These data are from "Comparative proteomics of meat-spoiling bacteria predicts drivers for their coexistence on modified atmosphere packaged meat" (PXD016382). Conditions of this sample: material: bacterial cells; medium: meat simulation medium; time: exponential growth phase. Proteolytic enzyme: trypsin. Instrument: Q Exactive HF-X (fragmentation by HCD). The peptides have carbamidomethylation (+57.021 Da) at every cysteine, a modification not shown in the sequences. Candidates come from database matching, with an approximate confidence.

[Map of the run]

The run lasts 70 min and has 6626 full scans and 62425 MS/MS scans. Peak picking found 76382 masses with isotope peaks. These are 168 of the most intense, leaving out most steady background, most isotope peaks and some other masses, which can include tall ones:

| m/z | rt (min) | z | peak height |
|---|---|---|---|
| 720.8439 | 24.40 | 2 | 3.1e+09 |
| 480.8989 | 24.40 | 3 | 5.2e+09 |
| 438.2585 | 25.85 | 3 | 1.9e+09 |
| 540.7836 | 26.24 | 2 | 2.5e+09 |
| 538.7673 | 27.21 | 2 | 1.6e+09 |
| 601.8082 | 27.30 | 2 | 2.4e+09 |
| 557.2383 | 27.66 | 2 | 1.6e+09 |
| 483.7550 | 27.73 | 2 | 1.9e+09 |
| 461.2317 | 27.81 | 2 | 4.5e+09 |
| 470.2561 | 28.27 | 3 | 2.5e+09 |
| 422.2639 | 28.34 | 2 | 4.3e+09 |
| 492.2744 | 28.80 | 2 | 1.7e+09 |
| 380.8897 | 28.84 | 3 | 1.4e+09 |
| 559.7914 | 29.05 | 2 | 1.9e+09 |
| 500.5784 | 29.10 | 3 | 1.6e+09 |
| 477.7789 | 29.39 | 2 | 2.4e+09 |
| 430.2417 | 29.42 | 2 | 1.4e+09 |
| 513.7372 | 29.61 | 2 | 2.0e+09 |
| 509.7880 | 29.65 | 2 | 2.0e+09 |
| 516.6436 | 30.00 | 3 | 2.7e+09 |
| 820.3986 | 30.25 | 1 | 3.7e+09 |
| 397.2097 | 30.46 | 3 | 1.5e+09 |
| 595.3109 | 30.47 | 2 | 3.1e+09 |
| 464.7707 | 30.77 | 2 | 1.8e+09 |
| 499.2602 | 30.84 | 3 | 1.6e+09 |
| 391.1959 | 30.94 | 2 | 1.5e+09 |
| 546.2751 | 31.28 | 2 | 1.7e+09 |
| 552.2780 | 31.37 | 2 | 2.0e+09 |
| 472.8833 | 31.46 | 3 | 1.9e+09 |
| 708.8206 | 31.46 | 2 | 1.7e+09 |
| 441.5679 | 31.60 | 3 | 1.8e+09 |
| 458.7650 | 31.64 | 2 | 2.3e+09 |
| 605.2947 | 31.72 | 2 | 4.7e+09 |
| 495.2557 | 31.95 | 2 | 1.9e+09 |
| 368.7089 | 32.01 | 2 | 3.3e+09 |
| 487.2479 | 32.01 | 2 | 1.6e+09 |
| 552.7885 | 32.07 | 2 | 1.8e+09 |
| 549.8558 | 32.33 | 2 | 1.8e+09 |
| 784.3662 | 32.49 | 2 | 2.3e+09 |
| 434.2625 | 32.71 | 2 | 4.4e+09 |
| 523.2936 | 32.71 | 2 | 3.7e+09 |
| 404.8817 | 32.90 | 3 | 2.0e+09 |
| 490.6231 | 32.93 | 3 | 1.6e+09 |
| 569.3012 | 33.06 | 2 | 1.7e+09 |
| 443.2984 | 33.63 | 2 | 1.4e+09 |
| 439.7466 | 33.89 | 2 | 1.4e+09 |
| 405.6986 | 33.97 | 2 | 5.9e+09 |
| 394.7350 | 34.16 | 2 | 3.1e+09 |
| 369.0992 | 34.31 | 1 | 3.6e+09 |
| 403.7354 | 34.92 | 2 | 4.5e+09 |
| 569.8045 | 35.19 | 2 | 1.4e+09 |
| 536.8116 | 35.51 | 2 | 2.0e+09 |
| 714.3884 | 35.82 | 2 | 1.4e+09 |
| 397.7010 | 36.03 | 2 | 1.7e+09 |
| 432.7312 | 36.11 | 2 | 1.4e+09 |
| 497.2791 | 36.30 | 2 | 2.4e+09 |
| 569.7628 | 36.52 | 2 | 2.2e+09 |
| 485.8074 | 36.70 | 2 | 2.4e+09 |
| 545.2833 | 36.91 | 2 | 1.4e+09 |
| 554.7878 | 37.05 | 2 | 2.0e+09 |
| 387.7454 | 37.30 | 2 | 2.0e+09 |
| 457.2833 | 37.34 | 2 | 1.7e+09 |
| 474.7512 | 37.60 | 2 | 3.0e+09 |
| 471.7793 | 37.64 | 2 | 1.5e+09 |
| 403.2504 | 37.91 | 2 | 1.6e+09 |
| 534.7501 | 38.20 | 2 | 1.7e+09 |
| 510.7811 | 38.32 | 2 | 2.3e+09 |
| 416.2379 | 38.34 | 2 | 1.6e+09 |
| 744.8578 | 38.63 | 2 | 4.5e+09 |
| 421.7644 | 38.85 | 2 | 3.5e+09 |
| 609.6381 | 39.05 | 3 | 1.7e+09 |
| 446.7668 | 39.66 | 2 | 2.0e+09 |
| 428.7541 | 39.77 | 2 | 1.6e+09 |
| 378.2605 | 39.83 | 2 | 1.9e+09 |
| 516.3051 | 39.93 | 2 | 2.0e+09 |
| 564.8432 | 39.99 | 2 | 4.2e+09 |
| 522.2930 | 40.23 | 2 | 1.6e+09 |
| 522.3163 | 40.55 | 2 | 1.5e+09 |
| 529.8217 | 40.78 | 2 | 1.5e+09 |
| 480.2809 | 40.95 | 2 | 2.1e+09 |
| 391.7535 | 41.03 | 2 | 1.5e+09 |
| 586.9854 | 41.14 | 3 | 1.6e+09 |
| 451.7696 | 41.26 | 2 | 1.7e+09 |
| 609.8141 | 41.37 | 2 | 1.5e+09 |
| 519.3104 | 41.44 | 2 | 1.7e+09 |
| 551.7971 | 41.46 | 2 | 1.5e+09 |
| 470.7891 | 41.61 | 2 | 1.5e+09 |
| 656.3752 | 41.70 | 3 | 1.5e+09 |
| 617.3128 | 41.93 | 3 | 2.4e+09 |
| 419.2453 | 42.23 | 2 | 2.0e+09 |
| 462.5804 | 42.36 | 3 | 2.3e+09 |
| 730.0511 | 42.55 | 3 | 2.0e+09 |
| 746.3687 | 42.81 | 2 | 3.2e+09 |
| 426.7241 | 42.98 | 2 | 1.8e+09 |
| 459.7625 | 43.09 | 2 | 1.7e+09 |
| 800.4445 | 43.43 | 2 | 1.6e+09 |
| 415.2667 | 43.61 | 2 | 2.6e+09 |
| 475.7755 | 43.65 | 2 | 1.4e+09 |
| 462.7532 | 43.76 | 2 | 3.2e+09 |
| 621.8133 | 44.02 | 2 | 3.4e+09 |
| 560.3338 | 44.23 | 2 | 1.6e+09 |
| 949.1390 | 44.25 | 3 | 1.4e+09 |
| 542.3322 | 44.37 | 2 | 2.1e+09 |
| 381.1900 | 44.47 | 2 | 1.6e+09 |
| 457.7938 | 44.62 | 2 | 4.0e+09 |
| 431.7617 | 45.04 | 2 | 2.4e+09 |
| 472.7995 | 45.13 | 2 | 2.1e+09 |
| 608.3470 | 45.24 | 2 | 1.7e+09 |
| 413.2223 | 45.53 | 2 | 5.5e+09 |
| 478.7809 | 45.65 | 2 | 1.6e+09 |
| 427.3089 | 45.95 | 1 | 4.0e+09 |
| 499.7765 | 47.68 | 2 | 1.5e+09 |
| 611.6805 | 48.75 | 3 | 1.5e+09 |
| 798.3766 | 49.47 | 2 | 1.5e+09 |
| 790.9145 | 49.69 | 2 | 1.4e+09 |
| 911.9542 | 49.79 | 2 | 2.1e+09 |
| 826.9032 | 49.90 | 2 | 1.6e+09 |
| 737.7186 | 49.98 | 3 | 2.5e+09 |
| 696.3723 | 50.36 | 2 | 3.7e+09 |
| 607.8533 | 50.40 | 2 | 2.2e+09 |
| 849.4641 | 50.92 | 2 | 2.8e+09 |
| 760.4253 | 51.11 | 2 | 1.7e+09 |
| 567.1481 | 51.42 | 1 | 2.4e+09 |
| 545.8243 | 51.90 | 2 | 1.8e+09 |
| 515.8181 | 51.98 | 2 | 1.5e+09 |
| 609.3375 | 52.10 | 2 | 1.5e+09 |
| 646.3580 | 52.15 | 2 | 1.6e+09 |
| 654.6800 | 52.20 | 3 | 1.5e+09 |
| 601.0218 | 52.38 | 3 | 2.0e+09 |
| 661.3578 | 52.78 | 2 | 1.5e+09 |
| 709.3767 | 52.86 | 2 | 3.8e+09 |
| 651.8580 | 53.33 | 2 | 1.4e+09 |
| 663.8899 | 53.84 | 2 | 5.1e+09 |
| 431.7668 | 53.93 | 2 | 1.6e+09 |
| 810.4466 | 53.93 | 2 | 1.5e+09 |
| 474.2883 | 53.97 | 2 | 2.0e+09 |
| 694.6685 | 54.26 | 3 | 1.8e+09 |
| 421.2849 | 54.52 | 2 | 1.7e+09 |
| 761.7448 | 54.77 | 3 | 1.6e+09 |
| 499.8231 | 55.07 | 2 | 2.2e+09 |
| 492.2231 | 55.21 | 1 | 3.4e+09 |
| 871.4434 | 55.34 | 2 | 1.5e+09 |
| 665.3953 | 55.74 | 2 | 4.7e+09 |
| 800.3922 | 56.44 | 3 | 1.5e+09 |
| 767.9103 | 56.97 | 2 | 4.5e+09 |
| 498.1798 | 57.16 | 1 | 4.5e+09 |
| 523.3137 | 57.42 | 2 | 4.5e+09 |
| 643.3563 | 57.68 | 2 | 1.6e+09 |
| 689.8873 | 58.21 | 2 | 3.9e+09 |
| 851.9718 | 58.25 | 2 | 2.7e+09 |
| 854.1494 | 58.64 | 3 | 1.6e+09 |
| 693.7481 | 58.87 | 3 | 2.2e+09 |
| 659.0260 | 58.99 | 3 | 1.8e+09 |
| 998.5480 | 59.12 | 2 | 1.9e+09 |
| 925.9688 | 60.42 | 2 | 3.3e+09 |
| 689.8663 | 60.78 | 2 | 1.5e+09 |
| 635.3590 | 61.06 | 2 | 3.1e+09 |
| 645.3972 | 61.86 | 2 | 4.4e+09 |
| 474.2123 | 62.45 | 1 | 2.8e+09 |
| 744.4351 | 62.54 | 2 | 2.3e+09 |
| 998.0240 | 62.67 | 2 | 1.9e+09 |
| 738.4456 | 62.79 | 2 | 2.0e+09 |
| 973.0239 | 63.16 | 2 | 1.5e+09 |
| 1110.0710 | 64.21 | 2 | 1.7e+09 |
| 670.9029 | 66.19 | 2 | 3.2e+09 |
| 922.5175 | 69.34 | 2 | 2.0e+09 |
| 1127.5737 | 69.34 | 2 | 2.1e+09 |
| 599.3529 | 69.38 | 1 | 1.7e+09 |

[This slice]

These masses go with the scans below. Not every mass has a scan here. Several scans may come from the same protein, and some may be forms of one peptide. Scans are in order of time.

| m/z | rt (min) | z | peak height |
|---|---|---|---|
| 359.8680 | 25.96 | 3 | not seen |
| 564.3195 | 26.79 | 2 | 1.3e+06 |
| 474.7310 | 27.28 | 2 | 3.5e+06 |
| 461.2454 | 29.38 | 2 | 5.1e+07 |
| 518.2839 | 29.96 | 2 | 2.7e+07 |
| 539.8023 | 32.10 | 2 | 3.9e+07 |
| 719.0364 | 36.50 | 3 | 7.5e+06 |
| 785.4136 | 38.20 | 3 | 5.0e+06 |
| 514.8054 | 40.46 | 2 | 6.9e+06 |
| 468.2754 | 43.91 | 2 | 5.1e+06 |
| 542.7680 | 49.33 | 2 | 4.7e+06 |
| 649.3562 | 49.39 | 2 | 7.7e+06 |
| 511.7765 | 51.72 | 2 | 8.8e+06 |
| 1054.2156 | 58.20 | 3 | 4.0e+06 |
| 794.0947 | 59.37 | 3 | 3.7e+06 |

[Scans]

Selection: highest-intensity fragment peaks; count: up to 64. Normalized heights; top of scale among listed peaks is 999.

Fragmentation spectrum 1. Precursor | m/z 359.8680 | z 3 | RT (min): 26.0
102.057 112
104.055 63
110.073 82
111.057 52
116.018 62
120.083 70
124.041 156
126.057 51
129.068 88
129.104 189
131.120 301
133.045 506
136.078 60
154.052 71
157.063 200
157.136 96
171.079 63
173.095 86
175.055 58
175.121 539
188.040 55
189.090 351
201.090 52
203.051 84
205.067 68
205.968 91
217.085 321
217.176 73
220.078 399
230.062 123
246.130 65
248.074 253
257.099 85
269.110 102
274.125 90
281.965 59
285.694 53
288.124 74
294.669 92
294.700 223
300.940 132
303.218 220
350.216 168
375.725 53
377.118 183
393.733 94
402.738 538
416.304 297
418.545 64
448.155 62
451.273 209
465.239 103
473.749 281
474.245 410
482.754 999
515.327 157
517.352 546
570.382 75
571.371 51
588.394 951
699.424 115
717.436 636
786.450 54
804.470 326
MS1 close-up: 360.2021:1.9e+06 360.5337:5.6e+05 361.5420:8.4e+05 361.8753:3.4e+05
Peak labels: y1+ +R (175.121) | y2+ +K (303.218) | y3+ +L (416.304) | y4+ +T (517.352) | y5+ +A (588.394) | y5++ (294.700) | y6+ +E (717.436) | y7+ +S (804.470) | y7++ (402.738) | y8++ +C (482.754) | b2+ +IC (274.125) | y5-H2O+ (570.382) | y5-H2O++ (285.694) | y6-H2O+ (699.424) | y6-H2O++ (350.216) | y7-H2O++ (393.733) | y8-H2O++ (473.749) | y8-NH3++ (474.245) | a2+ (246.130) | internal AT (173.095) | internal SE-CO (189.090) | internal EA (201.090) | internal SE (217.085) | internal CS-CO (220.078) | internal CS-H2O (230.062) | internal CS (248.074) | internal SEA (288.124) | internal CSE (377.118) | internal CSEA (448.155) | imm E (102.057) | imm C(cam) (133.045)
Putative peptide: ICSEATLKR, 0.99

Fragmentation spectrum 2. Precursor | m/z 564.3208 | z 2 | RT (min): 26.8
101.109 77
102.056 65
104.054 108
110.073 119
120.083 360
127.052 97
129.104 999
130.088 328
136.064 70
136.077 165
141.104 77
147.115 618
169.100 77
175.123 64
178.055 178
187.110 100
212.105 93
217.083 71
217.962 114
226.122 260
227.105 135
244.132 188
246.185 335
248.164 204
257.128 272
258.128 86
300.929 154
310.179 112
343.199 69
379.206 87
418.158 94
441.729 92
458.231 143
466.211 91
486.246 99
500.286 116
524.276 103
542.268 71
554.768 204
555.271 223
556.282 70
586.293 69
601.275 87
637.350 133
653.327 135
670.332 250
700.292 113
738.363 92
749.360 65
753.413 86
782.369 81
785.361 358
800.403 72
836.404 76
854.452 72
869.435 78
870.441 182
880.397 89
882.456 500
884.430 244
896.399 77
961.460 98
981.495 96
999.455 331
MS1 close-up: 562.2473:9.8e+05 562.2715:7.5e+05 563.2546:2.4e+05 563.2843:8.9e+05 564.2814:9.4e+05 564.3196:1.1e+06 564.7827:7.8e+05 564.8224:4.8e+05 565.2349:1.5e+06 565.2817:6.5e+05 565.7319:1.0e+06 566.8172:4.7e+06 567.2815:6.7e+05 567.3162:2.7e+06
Peak labels: y1+ +K (147.115) | y2+ +V (246.185) | b4+ (486.246) | b7+ +PVA (753.413) | b8+ +E (882.456) | b8++ (441.729) | y1-H2O+ (129.104) | y1-NH3+ (130.088) | imm K (101.109) | imm E (102.056)
Putative peptide: NTRNPVAEVK, 0.75; alternatively something else, 0.25
Further peaks fit a co-eluting peptide: KDVDGAYMTK, charge 2, m/z 564.28; its peaks: b2+ (244.132) | y2+ (248.164) | b3+ (343.199) | y3+ (379.206) | b4+ (458.231) | y4+ (542.268) | b6+ (586.293) | y6+ (670.332) | b7+ (749.360) | y7+ (785.361) | b8+ (880.397) | y8+ (884.430) | y9+ (999.455)

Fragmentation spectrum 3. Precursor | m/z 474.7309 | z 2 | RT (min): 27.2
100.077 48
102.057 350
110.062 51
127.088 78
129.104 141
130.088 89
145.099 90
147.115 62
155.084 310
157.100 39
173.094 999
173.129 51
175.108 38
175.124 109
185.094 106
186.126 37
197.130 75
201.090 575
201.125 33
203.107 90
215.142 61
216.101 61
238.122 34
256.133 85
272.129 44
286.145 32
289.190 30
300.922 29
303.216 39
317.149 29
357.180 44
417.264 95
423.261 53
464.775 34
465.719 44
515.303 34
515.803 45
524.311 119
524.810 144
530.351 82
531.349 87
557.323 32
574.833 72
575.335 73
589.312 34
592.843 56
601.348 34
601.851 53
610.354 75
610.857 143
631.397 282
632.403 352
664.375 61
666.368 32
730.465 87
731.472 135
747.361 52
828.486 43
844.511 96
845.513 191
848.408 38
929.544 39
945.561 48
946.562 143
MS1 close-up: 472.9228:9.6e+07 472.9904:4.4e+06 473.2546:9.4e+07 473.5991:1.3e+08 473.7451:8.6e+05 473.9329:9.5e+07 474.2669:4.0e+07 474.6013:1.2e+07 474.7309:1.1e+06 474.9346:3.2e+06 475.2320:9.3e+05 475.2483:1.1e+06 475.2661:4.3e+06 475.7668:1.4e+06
Peak labels: no ion series assigned
Putative peptide: unknown

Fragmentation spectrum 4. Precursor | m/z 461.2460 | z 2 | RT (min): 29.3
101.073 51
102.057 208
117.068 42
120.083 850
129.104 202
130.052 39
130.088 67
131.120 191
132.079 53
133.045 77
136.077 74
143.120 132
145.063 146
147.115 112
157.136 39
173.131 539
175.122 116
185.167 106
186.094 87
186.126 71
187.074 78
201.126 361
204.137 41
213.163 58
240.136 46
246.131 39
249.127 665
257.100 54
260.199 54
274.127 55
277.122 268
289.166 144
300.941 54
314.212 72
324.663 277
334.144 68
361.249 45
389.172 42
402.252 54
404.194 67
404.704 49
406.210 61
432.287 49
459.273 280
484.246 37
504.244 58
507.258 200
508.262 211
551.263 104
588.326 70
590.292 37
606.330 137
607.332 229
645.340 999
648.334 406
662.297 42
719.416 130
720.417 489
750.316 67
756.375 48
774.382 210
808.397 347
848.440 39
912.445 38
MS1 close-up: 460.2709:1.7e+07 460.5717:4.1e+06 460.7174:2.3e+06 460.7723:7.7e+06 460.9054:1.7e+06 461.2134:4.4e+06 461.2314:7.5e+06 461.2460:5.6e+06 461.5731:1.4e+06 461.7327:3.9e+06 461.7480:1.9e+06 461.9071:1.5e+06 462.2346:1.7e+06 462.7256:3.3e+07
Compared with scan 1, this peptide measures about 156.10 Da lighter. Shared peaks include scan 1's b2+. Shifted by that mass, divided by the ion's charge: that scan's y2+ to 147.115 (y1+ here), y3+ to 260.199 (y2+ here), y4+ to 361.249 (y3+ here), y5+ to 432.287 (y4+ here), y8++ to 404.704 (y7++ here).
Peak labels: y1+ +K (147.115) | y2+ +L (260.199) | y3+ +T (361.249) | y4+ +A (432.287) | y7+ +CSE (808.397) | y7++ (404.704) | b2+ +IC (274.127) | b6+ (662.297) | y1-H2O+ (129.104) | y1-NH3+ (130.088) | a2+ (246.131) | imm E (102.057) | imm C(cam) (133.045)
Putative peptide: ICSEATLK, 0.90
Further peaks fit a co-eluting peptide: TVIVTGSSR, charge 2, m/z 460.27; its peaks: y1+ (175.122) | b2+ (201.126) | b3+ (314.212) | y4+ (406.210) | y5+ (507.258) | y6+ (606.330) | y7+ (719.416)

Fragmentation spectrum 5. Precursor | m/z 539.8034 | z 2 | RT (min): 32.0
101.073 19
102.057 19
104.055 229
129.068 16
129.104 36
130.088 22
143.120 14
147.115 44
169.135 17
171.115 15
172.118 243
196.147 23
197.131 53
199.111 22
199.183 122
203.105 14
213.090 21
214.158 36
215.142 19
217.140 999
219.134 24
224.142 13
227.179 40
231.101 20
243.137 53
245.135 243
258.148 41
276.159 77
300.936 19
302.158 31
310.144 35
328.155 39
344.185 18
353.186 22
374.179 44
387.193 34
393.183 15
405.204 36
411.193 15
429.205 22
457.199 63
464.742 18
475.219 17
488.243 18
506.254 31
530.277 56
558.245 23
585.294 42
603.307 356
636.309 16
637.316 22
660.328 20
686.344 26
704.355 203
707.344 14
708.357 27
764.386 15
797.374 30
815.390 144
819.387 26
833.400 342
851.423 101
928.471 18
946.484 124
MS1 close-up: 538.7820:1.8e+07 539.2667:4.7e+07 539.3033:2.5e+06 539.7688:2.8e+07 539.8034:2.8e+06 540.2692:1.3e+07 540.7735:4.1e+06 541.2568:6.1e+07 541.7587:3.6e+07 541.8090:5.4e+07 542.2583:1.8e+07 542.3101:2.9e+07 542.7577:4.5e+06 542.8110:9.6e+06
Peak labels: no ion series assigned
Putative peptide: no confident match

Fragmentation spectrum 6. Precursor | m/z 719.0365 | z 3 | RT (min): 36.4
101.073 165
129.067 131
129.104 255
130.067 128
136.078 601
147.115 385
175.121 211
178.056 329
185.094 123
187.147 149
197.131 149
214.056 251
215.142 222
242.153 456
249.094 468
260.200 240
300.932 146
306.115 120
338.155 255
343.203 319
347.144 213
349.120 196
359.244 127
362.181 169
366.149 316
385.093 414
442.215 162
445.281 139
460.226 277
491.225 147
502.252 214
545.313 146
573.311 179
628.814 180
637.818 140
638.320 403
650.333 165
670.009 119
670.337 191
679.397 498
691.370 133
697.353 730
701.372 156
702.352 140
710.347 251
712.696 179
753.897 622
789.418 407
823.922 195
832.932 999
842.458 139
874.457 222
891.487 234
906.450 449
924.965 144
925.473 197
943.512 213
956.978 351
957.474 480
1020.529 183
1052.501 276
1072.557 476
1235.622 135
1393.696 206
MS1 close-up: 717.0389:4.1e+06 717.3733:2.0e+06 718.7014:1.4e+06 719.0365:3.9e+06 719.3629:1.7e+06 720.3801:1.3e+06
Peak labels: y1+ +K (147.115) | y2+ +I (260.200) | y8+ (891.487) | y9+ +E (1020.529) | y11+ +SQ (1235.622) | y13+ +GT (1393.696) | y13++ (697.353) | y14++ +I (753.897) | y15++ +A (789.418) | y16++ +S (832.932) | y17++ +M(+15.99) (906.450) | y18++ +T (956.978) | y18+++ (638.320) | b2+ +GA (129.067) | b3+ +L (242.153) | b4+ +T (343.203) | y1-H2O+ (129.104) | y8-NH3+ (874.457) | y9-NH3++ (502.252) | y16-H2O++ (823.922) | a2+ (101.073) | precursor-H2O+++ (712.696) | internal LT-CO (187.147) | internal LT-H2O (197.131) | internal LT (215.142) | internal TM(+15.99) (249.094) | internal M(+15.99)SA (306.115) | internal LTM(+15.99) (362.181) | y18++ isotope (957.474)
Putative peptide: GALTM(+15.99)SAIGTSQESADKETIK with an M+1 precursor, 0.99

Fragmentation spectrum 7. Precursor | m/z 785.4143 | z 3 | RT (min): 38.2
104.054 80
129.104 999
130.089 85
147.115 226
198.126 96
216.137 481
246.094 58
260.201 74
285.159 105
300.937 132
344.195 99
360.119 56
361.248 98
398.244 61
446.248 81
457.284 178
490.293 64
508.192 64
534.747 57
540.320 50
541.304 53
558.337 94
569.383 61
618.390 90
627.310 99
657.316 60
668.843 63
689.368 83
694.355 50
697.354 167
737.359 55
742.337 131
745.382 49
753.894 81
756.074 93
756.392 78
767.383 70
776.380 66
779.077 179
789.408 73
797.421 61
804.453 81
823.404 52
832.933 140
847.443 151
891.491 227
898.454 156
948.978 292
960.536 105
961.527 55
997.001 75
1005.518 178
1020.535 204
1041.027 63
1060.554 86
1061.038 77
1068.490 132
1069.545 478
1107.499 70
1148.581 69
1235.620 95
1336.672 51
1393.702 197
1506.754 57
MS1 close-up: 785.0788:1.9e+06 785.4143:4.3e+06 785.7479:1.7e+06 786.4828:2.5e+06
Peak labels: y1+ +K (147.115) | y2+ +I (260.201) | y3+ +T (361.248) | y4+ +E (490.293) | y5+ +K (618.390) | y7+ +AD (804.453) | y8+ +S (891.491) | y8++ (446.248) | y9+ +E (1020.535) | y10+ +Q (1148.581) | y11+ +S (1235.620) | y12+ +T (1336.672) | y12++ (668.843) | y13+ +G (1393.702) | y13++ (697.354) | y14++ +I (753.894) | y15++ +A (789.408) | y16++ +S (832.933) | y17++ +M (898.454) | y18++ +T (948.978) | y19++ +L (1005.518) | y20++ +A (1041.027) | y21++ +G (1069.545) | b2+ +SK (216.137) | b4+ +GA (344.195) | b5+ +L (457.284) | b6+ +T (558.337) | b7+ +M (689.368) | b9+ +SA (847.443) | b10+ +I (960.536) | y1-H2O+ (129.104) | y1-NH3+ (130.089) | y14-NH3++ (745.382) | y19-NH3++ (997.001) | y21-H2O++ (1060.554) | y21-NH3++ (1061.038) | b2-H2O+ (198.126) | b6-H2O+ (540.320) | b6-NH3+ (541.304) | precursor-H2O+++ (779.077) | imm M (104.054)
Putative peptide: SKGALTMSAIGTSQESADKETIK with an M+1 precursor, 0.99

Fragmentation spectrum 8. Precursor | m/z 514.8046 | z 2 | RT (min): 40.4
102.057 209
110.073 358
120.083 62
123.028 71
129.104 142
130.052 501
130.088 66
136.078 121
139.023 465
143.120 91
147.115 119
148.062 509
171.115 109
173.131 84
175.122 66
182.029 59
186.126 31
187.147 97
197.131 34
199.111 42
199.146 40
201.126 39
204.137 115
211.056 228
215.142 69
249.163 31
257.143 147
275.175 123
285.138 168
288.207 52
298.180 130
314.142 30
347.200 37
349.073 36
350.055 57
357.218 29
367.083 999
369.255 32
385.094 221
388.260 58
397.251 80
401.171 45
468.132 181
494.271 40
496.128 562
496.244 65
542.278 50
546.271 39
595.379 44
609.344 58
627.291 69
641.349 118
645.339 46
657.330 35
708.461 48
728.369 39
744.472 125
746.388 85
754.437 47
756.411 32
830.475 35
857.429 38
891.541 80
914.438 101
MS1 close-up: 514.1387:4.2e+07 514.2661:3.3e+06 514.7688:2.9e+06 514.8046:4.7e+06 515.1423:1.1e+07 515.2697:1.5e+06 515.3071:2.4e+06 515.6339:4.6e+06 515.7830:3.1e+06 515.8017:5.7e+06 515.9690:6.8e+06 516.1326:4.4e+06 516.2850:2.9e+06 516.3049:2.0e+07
Peak labels: y1+ +K (147.115) | y2+ +G (204.137) | y3+ +A (275.175) | y4+ +I (388.260) | y8+ (744.472) | y9+ +F (891.541) | b2+ +HF (285.138) | b5+ +SGL (542.278) | b6+ +V (641.349) | b7+ +I (754.437) | y1-H2O+ (129.104) | y1-NH3+ (130.088) | y2-H2O+ (186.126) | a2+ (257.143) | internal SGLV (357.218) | imm H (110.073) | imm F (120.083)
Putative peptide: HFSGLVIAGK, 0.99
Further peaks fit a co-eluting peptide: LGEAYFAEK, charge 2, m/z 514.26; its peaks: b2+ (171.115) | y3+ (347.200) | y4+ (494.271) | y5+ (657.330) | y6+ (728.369) | y8+ (914.438)

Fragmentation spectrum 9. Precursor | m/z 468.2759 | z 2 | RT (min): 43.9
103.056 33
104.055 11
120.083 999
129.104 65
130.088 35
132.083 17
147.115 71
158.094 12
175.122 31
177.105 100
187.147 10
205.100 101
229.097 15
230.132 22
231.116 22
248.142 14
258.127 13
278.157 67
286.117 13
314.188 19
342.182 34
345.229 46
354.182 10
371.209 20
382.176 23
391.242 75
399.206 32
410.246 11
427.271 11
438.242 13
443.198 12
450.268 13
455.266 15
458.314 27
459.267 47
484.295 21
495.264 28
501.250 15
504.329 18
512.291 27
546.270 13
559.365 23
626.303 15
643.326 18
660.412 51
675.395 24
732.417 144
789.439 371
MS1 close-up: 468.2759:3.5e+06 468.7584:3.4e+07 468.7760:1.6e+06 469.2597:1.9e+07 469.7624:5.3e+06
Peak labels: y1+ +R (175.122) | y3+ +GL (345.229) | y4+ +I (458.314) | y5+ +T (559.365) | y6+ +T (660.412) | y1-NH3+ (158.094) | b2-H2O+ (258.127) | a2+ (248.142) | precursor-H2O++ (459.267) | imm F (120.083)
Putative peptide: QFTTIGLR, 0.85; alternatively something else, 0.15

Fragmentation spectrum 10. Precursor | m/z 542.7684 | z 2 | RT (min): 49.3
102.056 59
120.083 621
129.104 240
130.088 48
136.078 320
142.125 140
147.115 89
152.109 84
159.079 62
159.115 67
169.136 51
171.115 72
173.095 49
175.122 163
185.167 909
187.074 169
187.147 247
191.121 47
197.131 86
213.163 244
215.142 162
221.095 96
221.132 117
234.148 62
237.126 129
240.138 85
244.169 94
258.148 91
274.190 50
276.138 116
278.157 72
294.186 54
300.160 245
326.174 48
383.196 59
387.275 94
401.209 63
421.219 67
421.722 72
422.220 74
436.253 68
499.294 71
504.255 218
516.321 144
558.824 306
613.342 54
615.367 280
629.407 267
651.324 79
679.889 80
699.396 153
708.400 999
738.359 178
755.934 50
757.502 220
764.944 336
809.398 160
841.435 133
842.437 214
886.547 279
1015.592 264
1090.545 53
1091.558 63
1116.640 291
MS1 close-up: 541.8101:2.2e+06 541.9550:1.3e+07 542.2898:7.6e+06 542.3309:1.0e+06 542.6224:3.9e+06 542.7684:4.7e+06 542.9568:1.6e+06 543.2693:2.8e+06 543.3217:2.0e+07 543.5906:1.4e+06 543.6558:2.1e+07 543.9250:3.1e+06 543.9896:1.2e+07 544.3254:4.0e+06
Peak labels: y1+ +K (147.115) | y2+ +M (278.157) | y4+ +PE (504.255) | y5+ +F (651.324) | y6+ +S (738.359) | y7+ +A (809.398) | b3+ +AGF (276.138) | y1-H2O+ (129.104) | y1-NH3+ (130.088) | imm E (102.056) | imm F (120.083)
Putative peptide: AGFASFPEMK, 0.90
Further peaks fit a co-eluting peptide: VLGEITEEKLEIVR, charge 3, m/z 543.32; its peaks: y1+ (175.122) | b2+ (213.163) | y2+ (274.190) | y3+ (387.275) | y4+ (516.321) | y5+ (629.407) | y6+ (757.502) | y7+ (886.547) | y8+ (1015.592) | y9+ (1116.640)

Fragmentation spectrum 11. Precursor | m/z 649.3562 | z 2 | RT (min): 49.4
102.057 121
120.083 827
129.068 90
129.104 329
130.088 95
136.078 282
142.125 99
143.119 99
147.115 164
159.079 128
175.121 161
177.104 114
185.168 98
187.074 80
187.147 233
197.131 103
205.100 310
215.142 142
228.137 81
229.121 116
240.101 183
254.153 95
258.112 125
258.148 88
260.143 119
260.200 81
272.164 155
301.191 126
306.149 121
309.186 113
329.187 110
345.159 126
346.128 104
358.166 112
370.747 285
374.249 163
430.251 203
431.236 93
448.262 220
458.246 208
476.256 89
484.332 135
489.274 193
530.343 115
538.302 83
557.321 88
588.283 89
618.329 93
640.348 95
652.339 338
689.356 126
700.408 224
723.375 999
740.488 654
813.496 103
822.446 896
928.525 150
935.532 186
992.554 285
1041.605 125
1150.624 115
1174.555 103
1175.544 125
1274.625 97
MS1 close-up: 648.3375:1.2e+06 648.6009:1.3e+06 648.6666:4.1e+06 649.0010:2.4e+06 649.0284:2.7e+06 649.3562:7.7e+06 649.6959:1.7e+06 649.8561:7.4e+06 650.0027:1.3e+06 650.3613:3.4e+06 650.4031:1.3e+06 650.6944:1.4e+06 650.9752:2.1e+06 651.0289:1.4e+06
Peak labels: y1+ +K (147.115) | y2+ +L (260.200) | y3+ +N (374.249) | y4+ +D (489.274) | y5+ +Y (652.339) | y6+ +A (723.375) | y7+ +V (822.446) | y8+ +L (935.532) | y9+ +G (992.554) | y11+ +GT (1150.624) | b2+ +FG (205.100) | b3+ +T (306.149) | b5+ +GL (476.256) | y1-H2O+ (129.104) | y1-NH3+ (130.088) | y10-H2O++ (538.302) | b4-H2O+ (345.159) | b5-H2O+ (458.246) | b6-H2O+ (557.321) | a2+ (177.104) | a5+ (448.262) | precursor-H2O++ (640.348) | internal GT (159.079) | internal NL (228.137) | internal TGL-H2O (254.153) | internal TGL (272.164) | internal GTGL (329.187) | imm F (120.083) | imm Y (136.078)
Putative peptide: FGTGLVAYDNLK, 0.90

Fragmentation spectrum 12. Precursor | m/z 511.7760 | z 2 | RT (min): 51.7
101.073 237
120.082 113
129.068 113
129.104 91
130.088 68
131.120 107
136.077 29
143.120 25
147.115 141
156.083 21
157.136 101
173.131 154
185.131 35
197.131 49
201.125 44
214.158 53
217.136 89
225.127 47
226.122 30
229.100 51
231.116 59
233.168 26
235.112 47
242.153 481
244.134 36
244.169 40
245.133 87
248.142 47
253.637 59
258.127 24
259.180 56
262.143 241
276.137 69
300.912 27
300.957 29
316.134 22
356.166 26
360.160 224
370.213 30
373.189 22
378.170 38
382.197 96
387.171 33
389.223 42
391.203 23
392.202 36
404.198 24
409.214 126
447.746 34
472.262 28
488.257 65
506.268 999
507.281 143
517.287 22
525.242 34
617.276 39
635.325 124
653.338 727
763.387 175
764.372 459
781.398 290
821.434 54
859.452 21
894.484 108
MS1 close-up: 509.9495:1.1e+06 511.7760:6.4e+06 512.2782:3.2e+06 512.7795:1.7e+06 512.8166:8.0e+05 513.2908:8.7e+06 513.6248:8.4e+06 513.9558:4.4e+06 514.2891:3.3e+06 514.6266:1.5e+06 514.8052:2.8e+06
Peak labels: y1+ +K (147.115) | y2+ +D (262.143) | y3+ +F (409.214) | y4+ +P (506.268) | y4++ (253.637) | y5+ +F (653.338) | y6+ +Q (781.398) | y6++ (391.203) | y7+ +I (894.484) | y7++ (447.746) | b2+ +GA (129.068) | b3+ +I (242.153) | b4+ +Q (370.213) | b5+ +F (517.287) | y1-H2O+ (129.104) | y1-NH3+ (130.088) | y2-H2O+ (244.134) | y4-H2O+ (488.257) | y5-H2O+ (635.325) | y6-H2O+ (763.387) | y6-NH3+ (764.372) | y6-H2O++ (382.197) | a2+ (101.073) | a3+ (214.158) | internal AI-CO (157.136) | internal AI (185.131) | internal FP-CO (217.136) | internal FP (245.133) | internal QF-CO (248.142) | internal QF (276.137) | internal PFD (360.160) | internal QFP (373.189) | internal IQF (389.223) | internal FPF (392.202) | imm F (120.082)
Putative peptide: GAIQFPFDK, 0.99

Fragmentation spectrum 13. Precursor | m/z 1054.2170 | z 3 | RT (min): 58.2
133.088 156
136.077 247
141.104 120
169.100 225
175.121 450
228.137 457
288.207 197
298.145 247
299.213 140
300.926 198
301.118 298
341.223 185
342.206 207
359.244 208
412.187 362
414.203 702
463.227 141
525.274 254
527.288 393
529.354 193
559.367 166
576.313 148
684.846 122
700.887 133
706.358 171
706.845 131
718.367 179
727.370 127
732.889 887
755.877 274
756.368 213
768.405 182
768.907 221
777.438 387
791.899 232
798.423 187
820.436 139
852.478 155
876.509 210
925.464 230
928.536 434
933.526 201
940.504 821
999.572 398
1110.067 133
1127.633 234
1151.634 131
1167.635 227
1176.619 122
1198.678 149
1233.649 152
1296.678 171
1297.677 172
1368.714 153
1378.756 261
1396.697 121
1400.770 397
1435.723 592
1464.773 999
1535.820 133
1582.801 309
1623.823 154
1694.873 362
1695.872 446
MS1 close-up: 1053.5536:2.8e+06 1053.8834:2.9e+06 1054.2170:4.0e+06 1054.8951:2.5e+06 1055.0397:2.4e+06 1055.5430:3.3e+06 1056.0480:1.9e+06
Peak labels: y1+ +R (175.121) | y2+ +I (288.207) | y3+ +A (359.244) | y5+ +SL (559.367) | y7+ +AM(+15.99) (777.438) | y8+ +Y (940.504) | y10+ +NI (1167.635) | y11+ +E (1296.678) | y13+ +PA (1464.773) | y13++ (732.889) | y14+ +A (1535.820) | y14++ (768.405) | b3+ +VAG (228.137) | b8+ (820.436) | b9+ +I (933.526) | b12+ +GDA (1176.619) | b13+ +G (1233.649) | b14+ +Y (1396.697) | b15++ +G (727.370) | b16++ +G (755.877) | b17+ +L (1623.823) | b18+ +A (1694.873) | b23++ (1110.067) | y8-CH4SO+ (876.509) | y13-CH4SO+ (1400.770) | y13-CH4SO++ (700.887) | b15-H2O+ (1435.723) | b15-H2O++ (718.367) | a14+ (1368.714) | internal AP-CO (141.104) | internal AP (169.100) | internal PAE (298.145) | internal GDAG (301.118) | internal PAEN (412.187) | internal PAENI (525.274) | imm Y (136.077) | y14++ isotope (768.907) | y11+ isotope (1297.677) | b18+ isotope (1695.872)
Putative peptide: VAGVDIQHIGDAGYGGLAPAENIYAM(+15.99)SLAIR with an M+2 precursor, 0.99

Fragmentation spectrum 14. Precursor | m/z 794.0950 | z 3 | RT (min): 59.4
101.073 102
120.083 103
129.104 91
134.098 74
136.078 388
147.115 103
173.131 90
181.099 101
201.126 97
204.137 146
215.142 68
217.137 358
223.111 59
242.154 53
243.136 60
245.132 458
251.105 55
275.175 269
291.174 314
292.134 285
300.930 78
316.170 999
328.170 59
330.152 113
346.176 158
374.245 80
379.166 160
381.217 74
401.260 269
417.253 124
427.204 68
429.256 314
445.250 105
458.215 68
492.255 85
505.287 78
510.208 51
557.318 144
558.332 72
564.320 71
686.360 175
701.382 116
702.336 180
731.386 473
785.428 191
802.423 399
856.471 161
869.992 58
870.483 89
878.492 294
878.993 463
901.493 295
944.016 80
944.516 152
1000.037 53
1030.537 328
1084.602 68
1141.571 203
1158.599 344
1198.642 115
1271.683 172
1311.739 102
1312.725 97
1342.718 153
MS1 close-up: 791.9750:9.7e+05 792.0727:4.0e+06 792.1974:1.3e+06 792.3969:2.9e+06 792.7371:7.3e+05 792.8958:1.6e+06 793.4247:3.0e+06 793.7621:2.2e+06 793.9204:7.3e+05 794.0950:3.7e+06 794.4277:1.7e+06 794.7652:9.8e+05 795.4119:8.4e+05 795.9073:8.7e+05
Peak labels: y1+ +K (147.115) | y2+ +Q (275.175) | y4+ +AA (417.253) | y5+ +F (564.320) | y6+ +H (701.382) | y10+ (1084.602) | y11+ +N (1198.642) | y12+ +L (1311.739) | y16++ (878.492) | y17++ +M (944.016) | b2+ +IS (201.126) | b4+ +YQ (492.255) | y1-H2O+ (129.104) | y16-NH3++ (869.992) | b3-H2O+ (346.176) | b6-H2O+ (702.336) | a2+ (173.131) | internal MPT (330.152) | internal SYQ (379.166) | internal PTFV (445.250) | internal QMPT (458.215) | internal SYQM (510.208) | internal PTFVL (558.332) | imm Q (101.073) | imm F (120.083) | imm Y (136.078) | y16++ isotope (878.993) | y17++ isotope (944.516)
Putative peptide: ISYQMPTFVLNGNLVHFAAQK with an M+2 precursor, 0.98

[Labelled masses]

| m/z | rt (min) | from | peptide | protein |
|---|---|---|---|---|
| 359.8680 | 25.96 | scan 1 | ICSEATLKR | Haloacid dehalogenase-like hydrolase (A0AAW9KCF9) |
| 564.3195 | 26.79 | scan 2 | NTRNPVAEVK (uncertain) | Haloacid dehalogenase-like hydrolase (A0AAW9KCF9), if the peptide is right |
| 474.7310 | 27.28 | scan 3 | unassigned | - |
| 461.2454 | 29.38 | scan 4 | ICSEATLK | Haloacid dehalogenase-like hydrolase (A0AAW9KCF9) |
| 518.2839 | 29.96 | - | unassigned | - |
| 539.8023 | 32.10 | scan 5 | unassigned | - |
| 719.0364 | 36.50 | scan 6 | GALTM(+15.99)SAIGTSQESADKETIK with an M+1 precursor | Haloacid dehalogenase-like hydrolase (A0AAW9KCF9) |
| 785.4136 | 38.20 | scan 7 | SKGALTMSAIGTSQESADKETIK with an M+1 precursor | Haloacid dehalogenase-like hydrolase (A0AAW9KCF9) |
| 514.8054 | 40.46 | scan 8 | HFSGLVIAGK | Haloacid dehalogenase-like hydrolase (A0AAW9KCF9) |
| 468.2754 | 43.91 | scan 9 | QFTTIGLR | MurR/RpiR family transcriptional regulator (A0AAW9JRZ2) |
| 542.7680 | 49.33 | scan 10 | AGFASFPEMK | MurR/RpiR family transcriptional regulator (A0AAW9JRZ2) |
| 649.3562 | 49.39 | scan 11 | FGTGLVAYDNLK | ABC transporter substrate-binding protein (A0AAW9JMV5) |
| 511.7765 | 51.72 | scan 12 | GAIQFPFDK | DUF1801 domain-containing protein (A0AAW9JQ19) |
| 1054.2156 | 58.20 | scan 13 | VAGVDIQHIGDAGYGGLAPAENIYAM(+15.99)SLAIR with an M+2 precursor | Haloacid dehalogenase-like hydrolase (A0AAW9KCF9) |
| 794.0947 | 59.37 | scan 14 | ISYQMPTFVLNGNLVHFAAQK with an M+2 precursor | DUF1801 domain-containing protein (A0AAW9JQ19) |

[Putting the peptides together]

- Scans 1, 4, 6, 7, 8 and 13: 6 peptides of Haloacid dehalogenase-like hydrolase (RAK27_14195, A0AAW9KCF9). These scans cover residues 137-145, 179-188, 240-262 and 270-300 of its 315 residues. Scan 2 may belong here too.
- Scans 9 and 10: 2 peptides of MurR/RpiR family transcriptional regulator (RAK27_01625, A0AAW9JRZ2). These scans cover residues 54-63 and 131-138 of its 254 residues.
- Scans 12 and 14: 2 peptides of DUF1801 domain-containing protein (RAK27_07745, A0AAW9JQ19). These scans cover residues 44-64 and 91-99 of its 120 residues.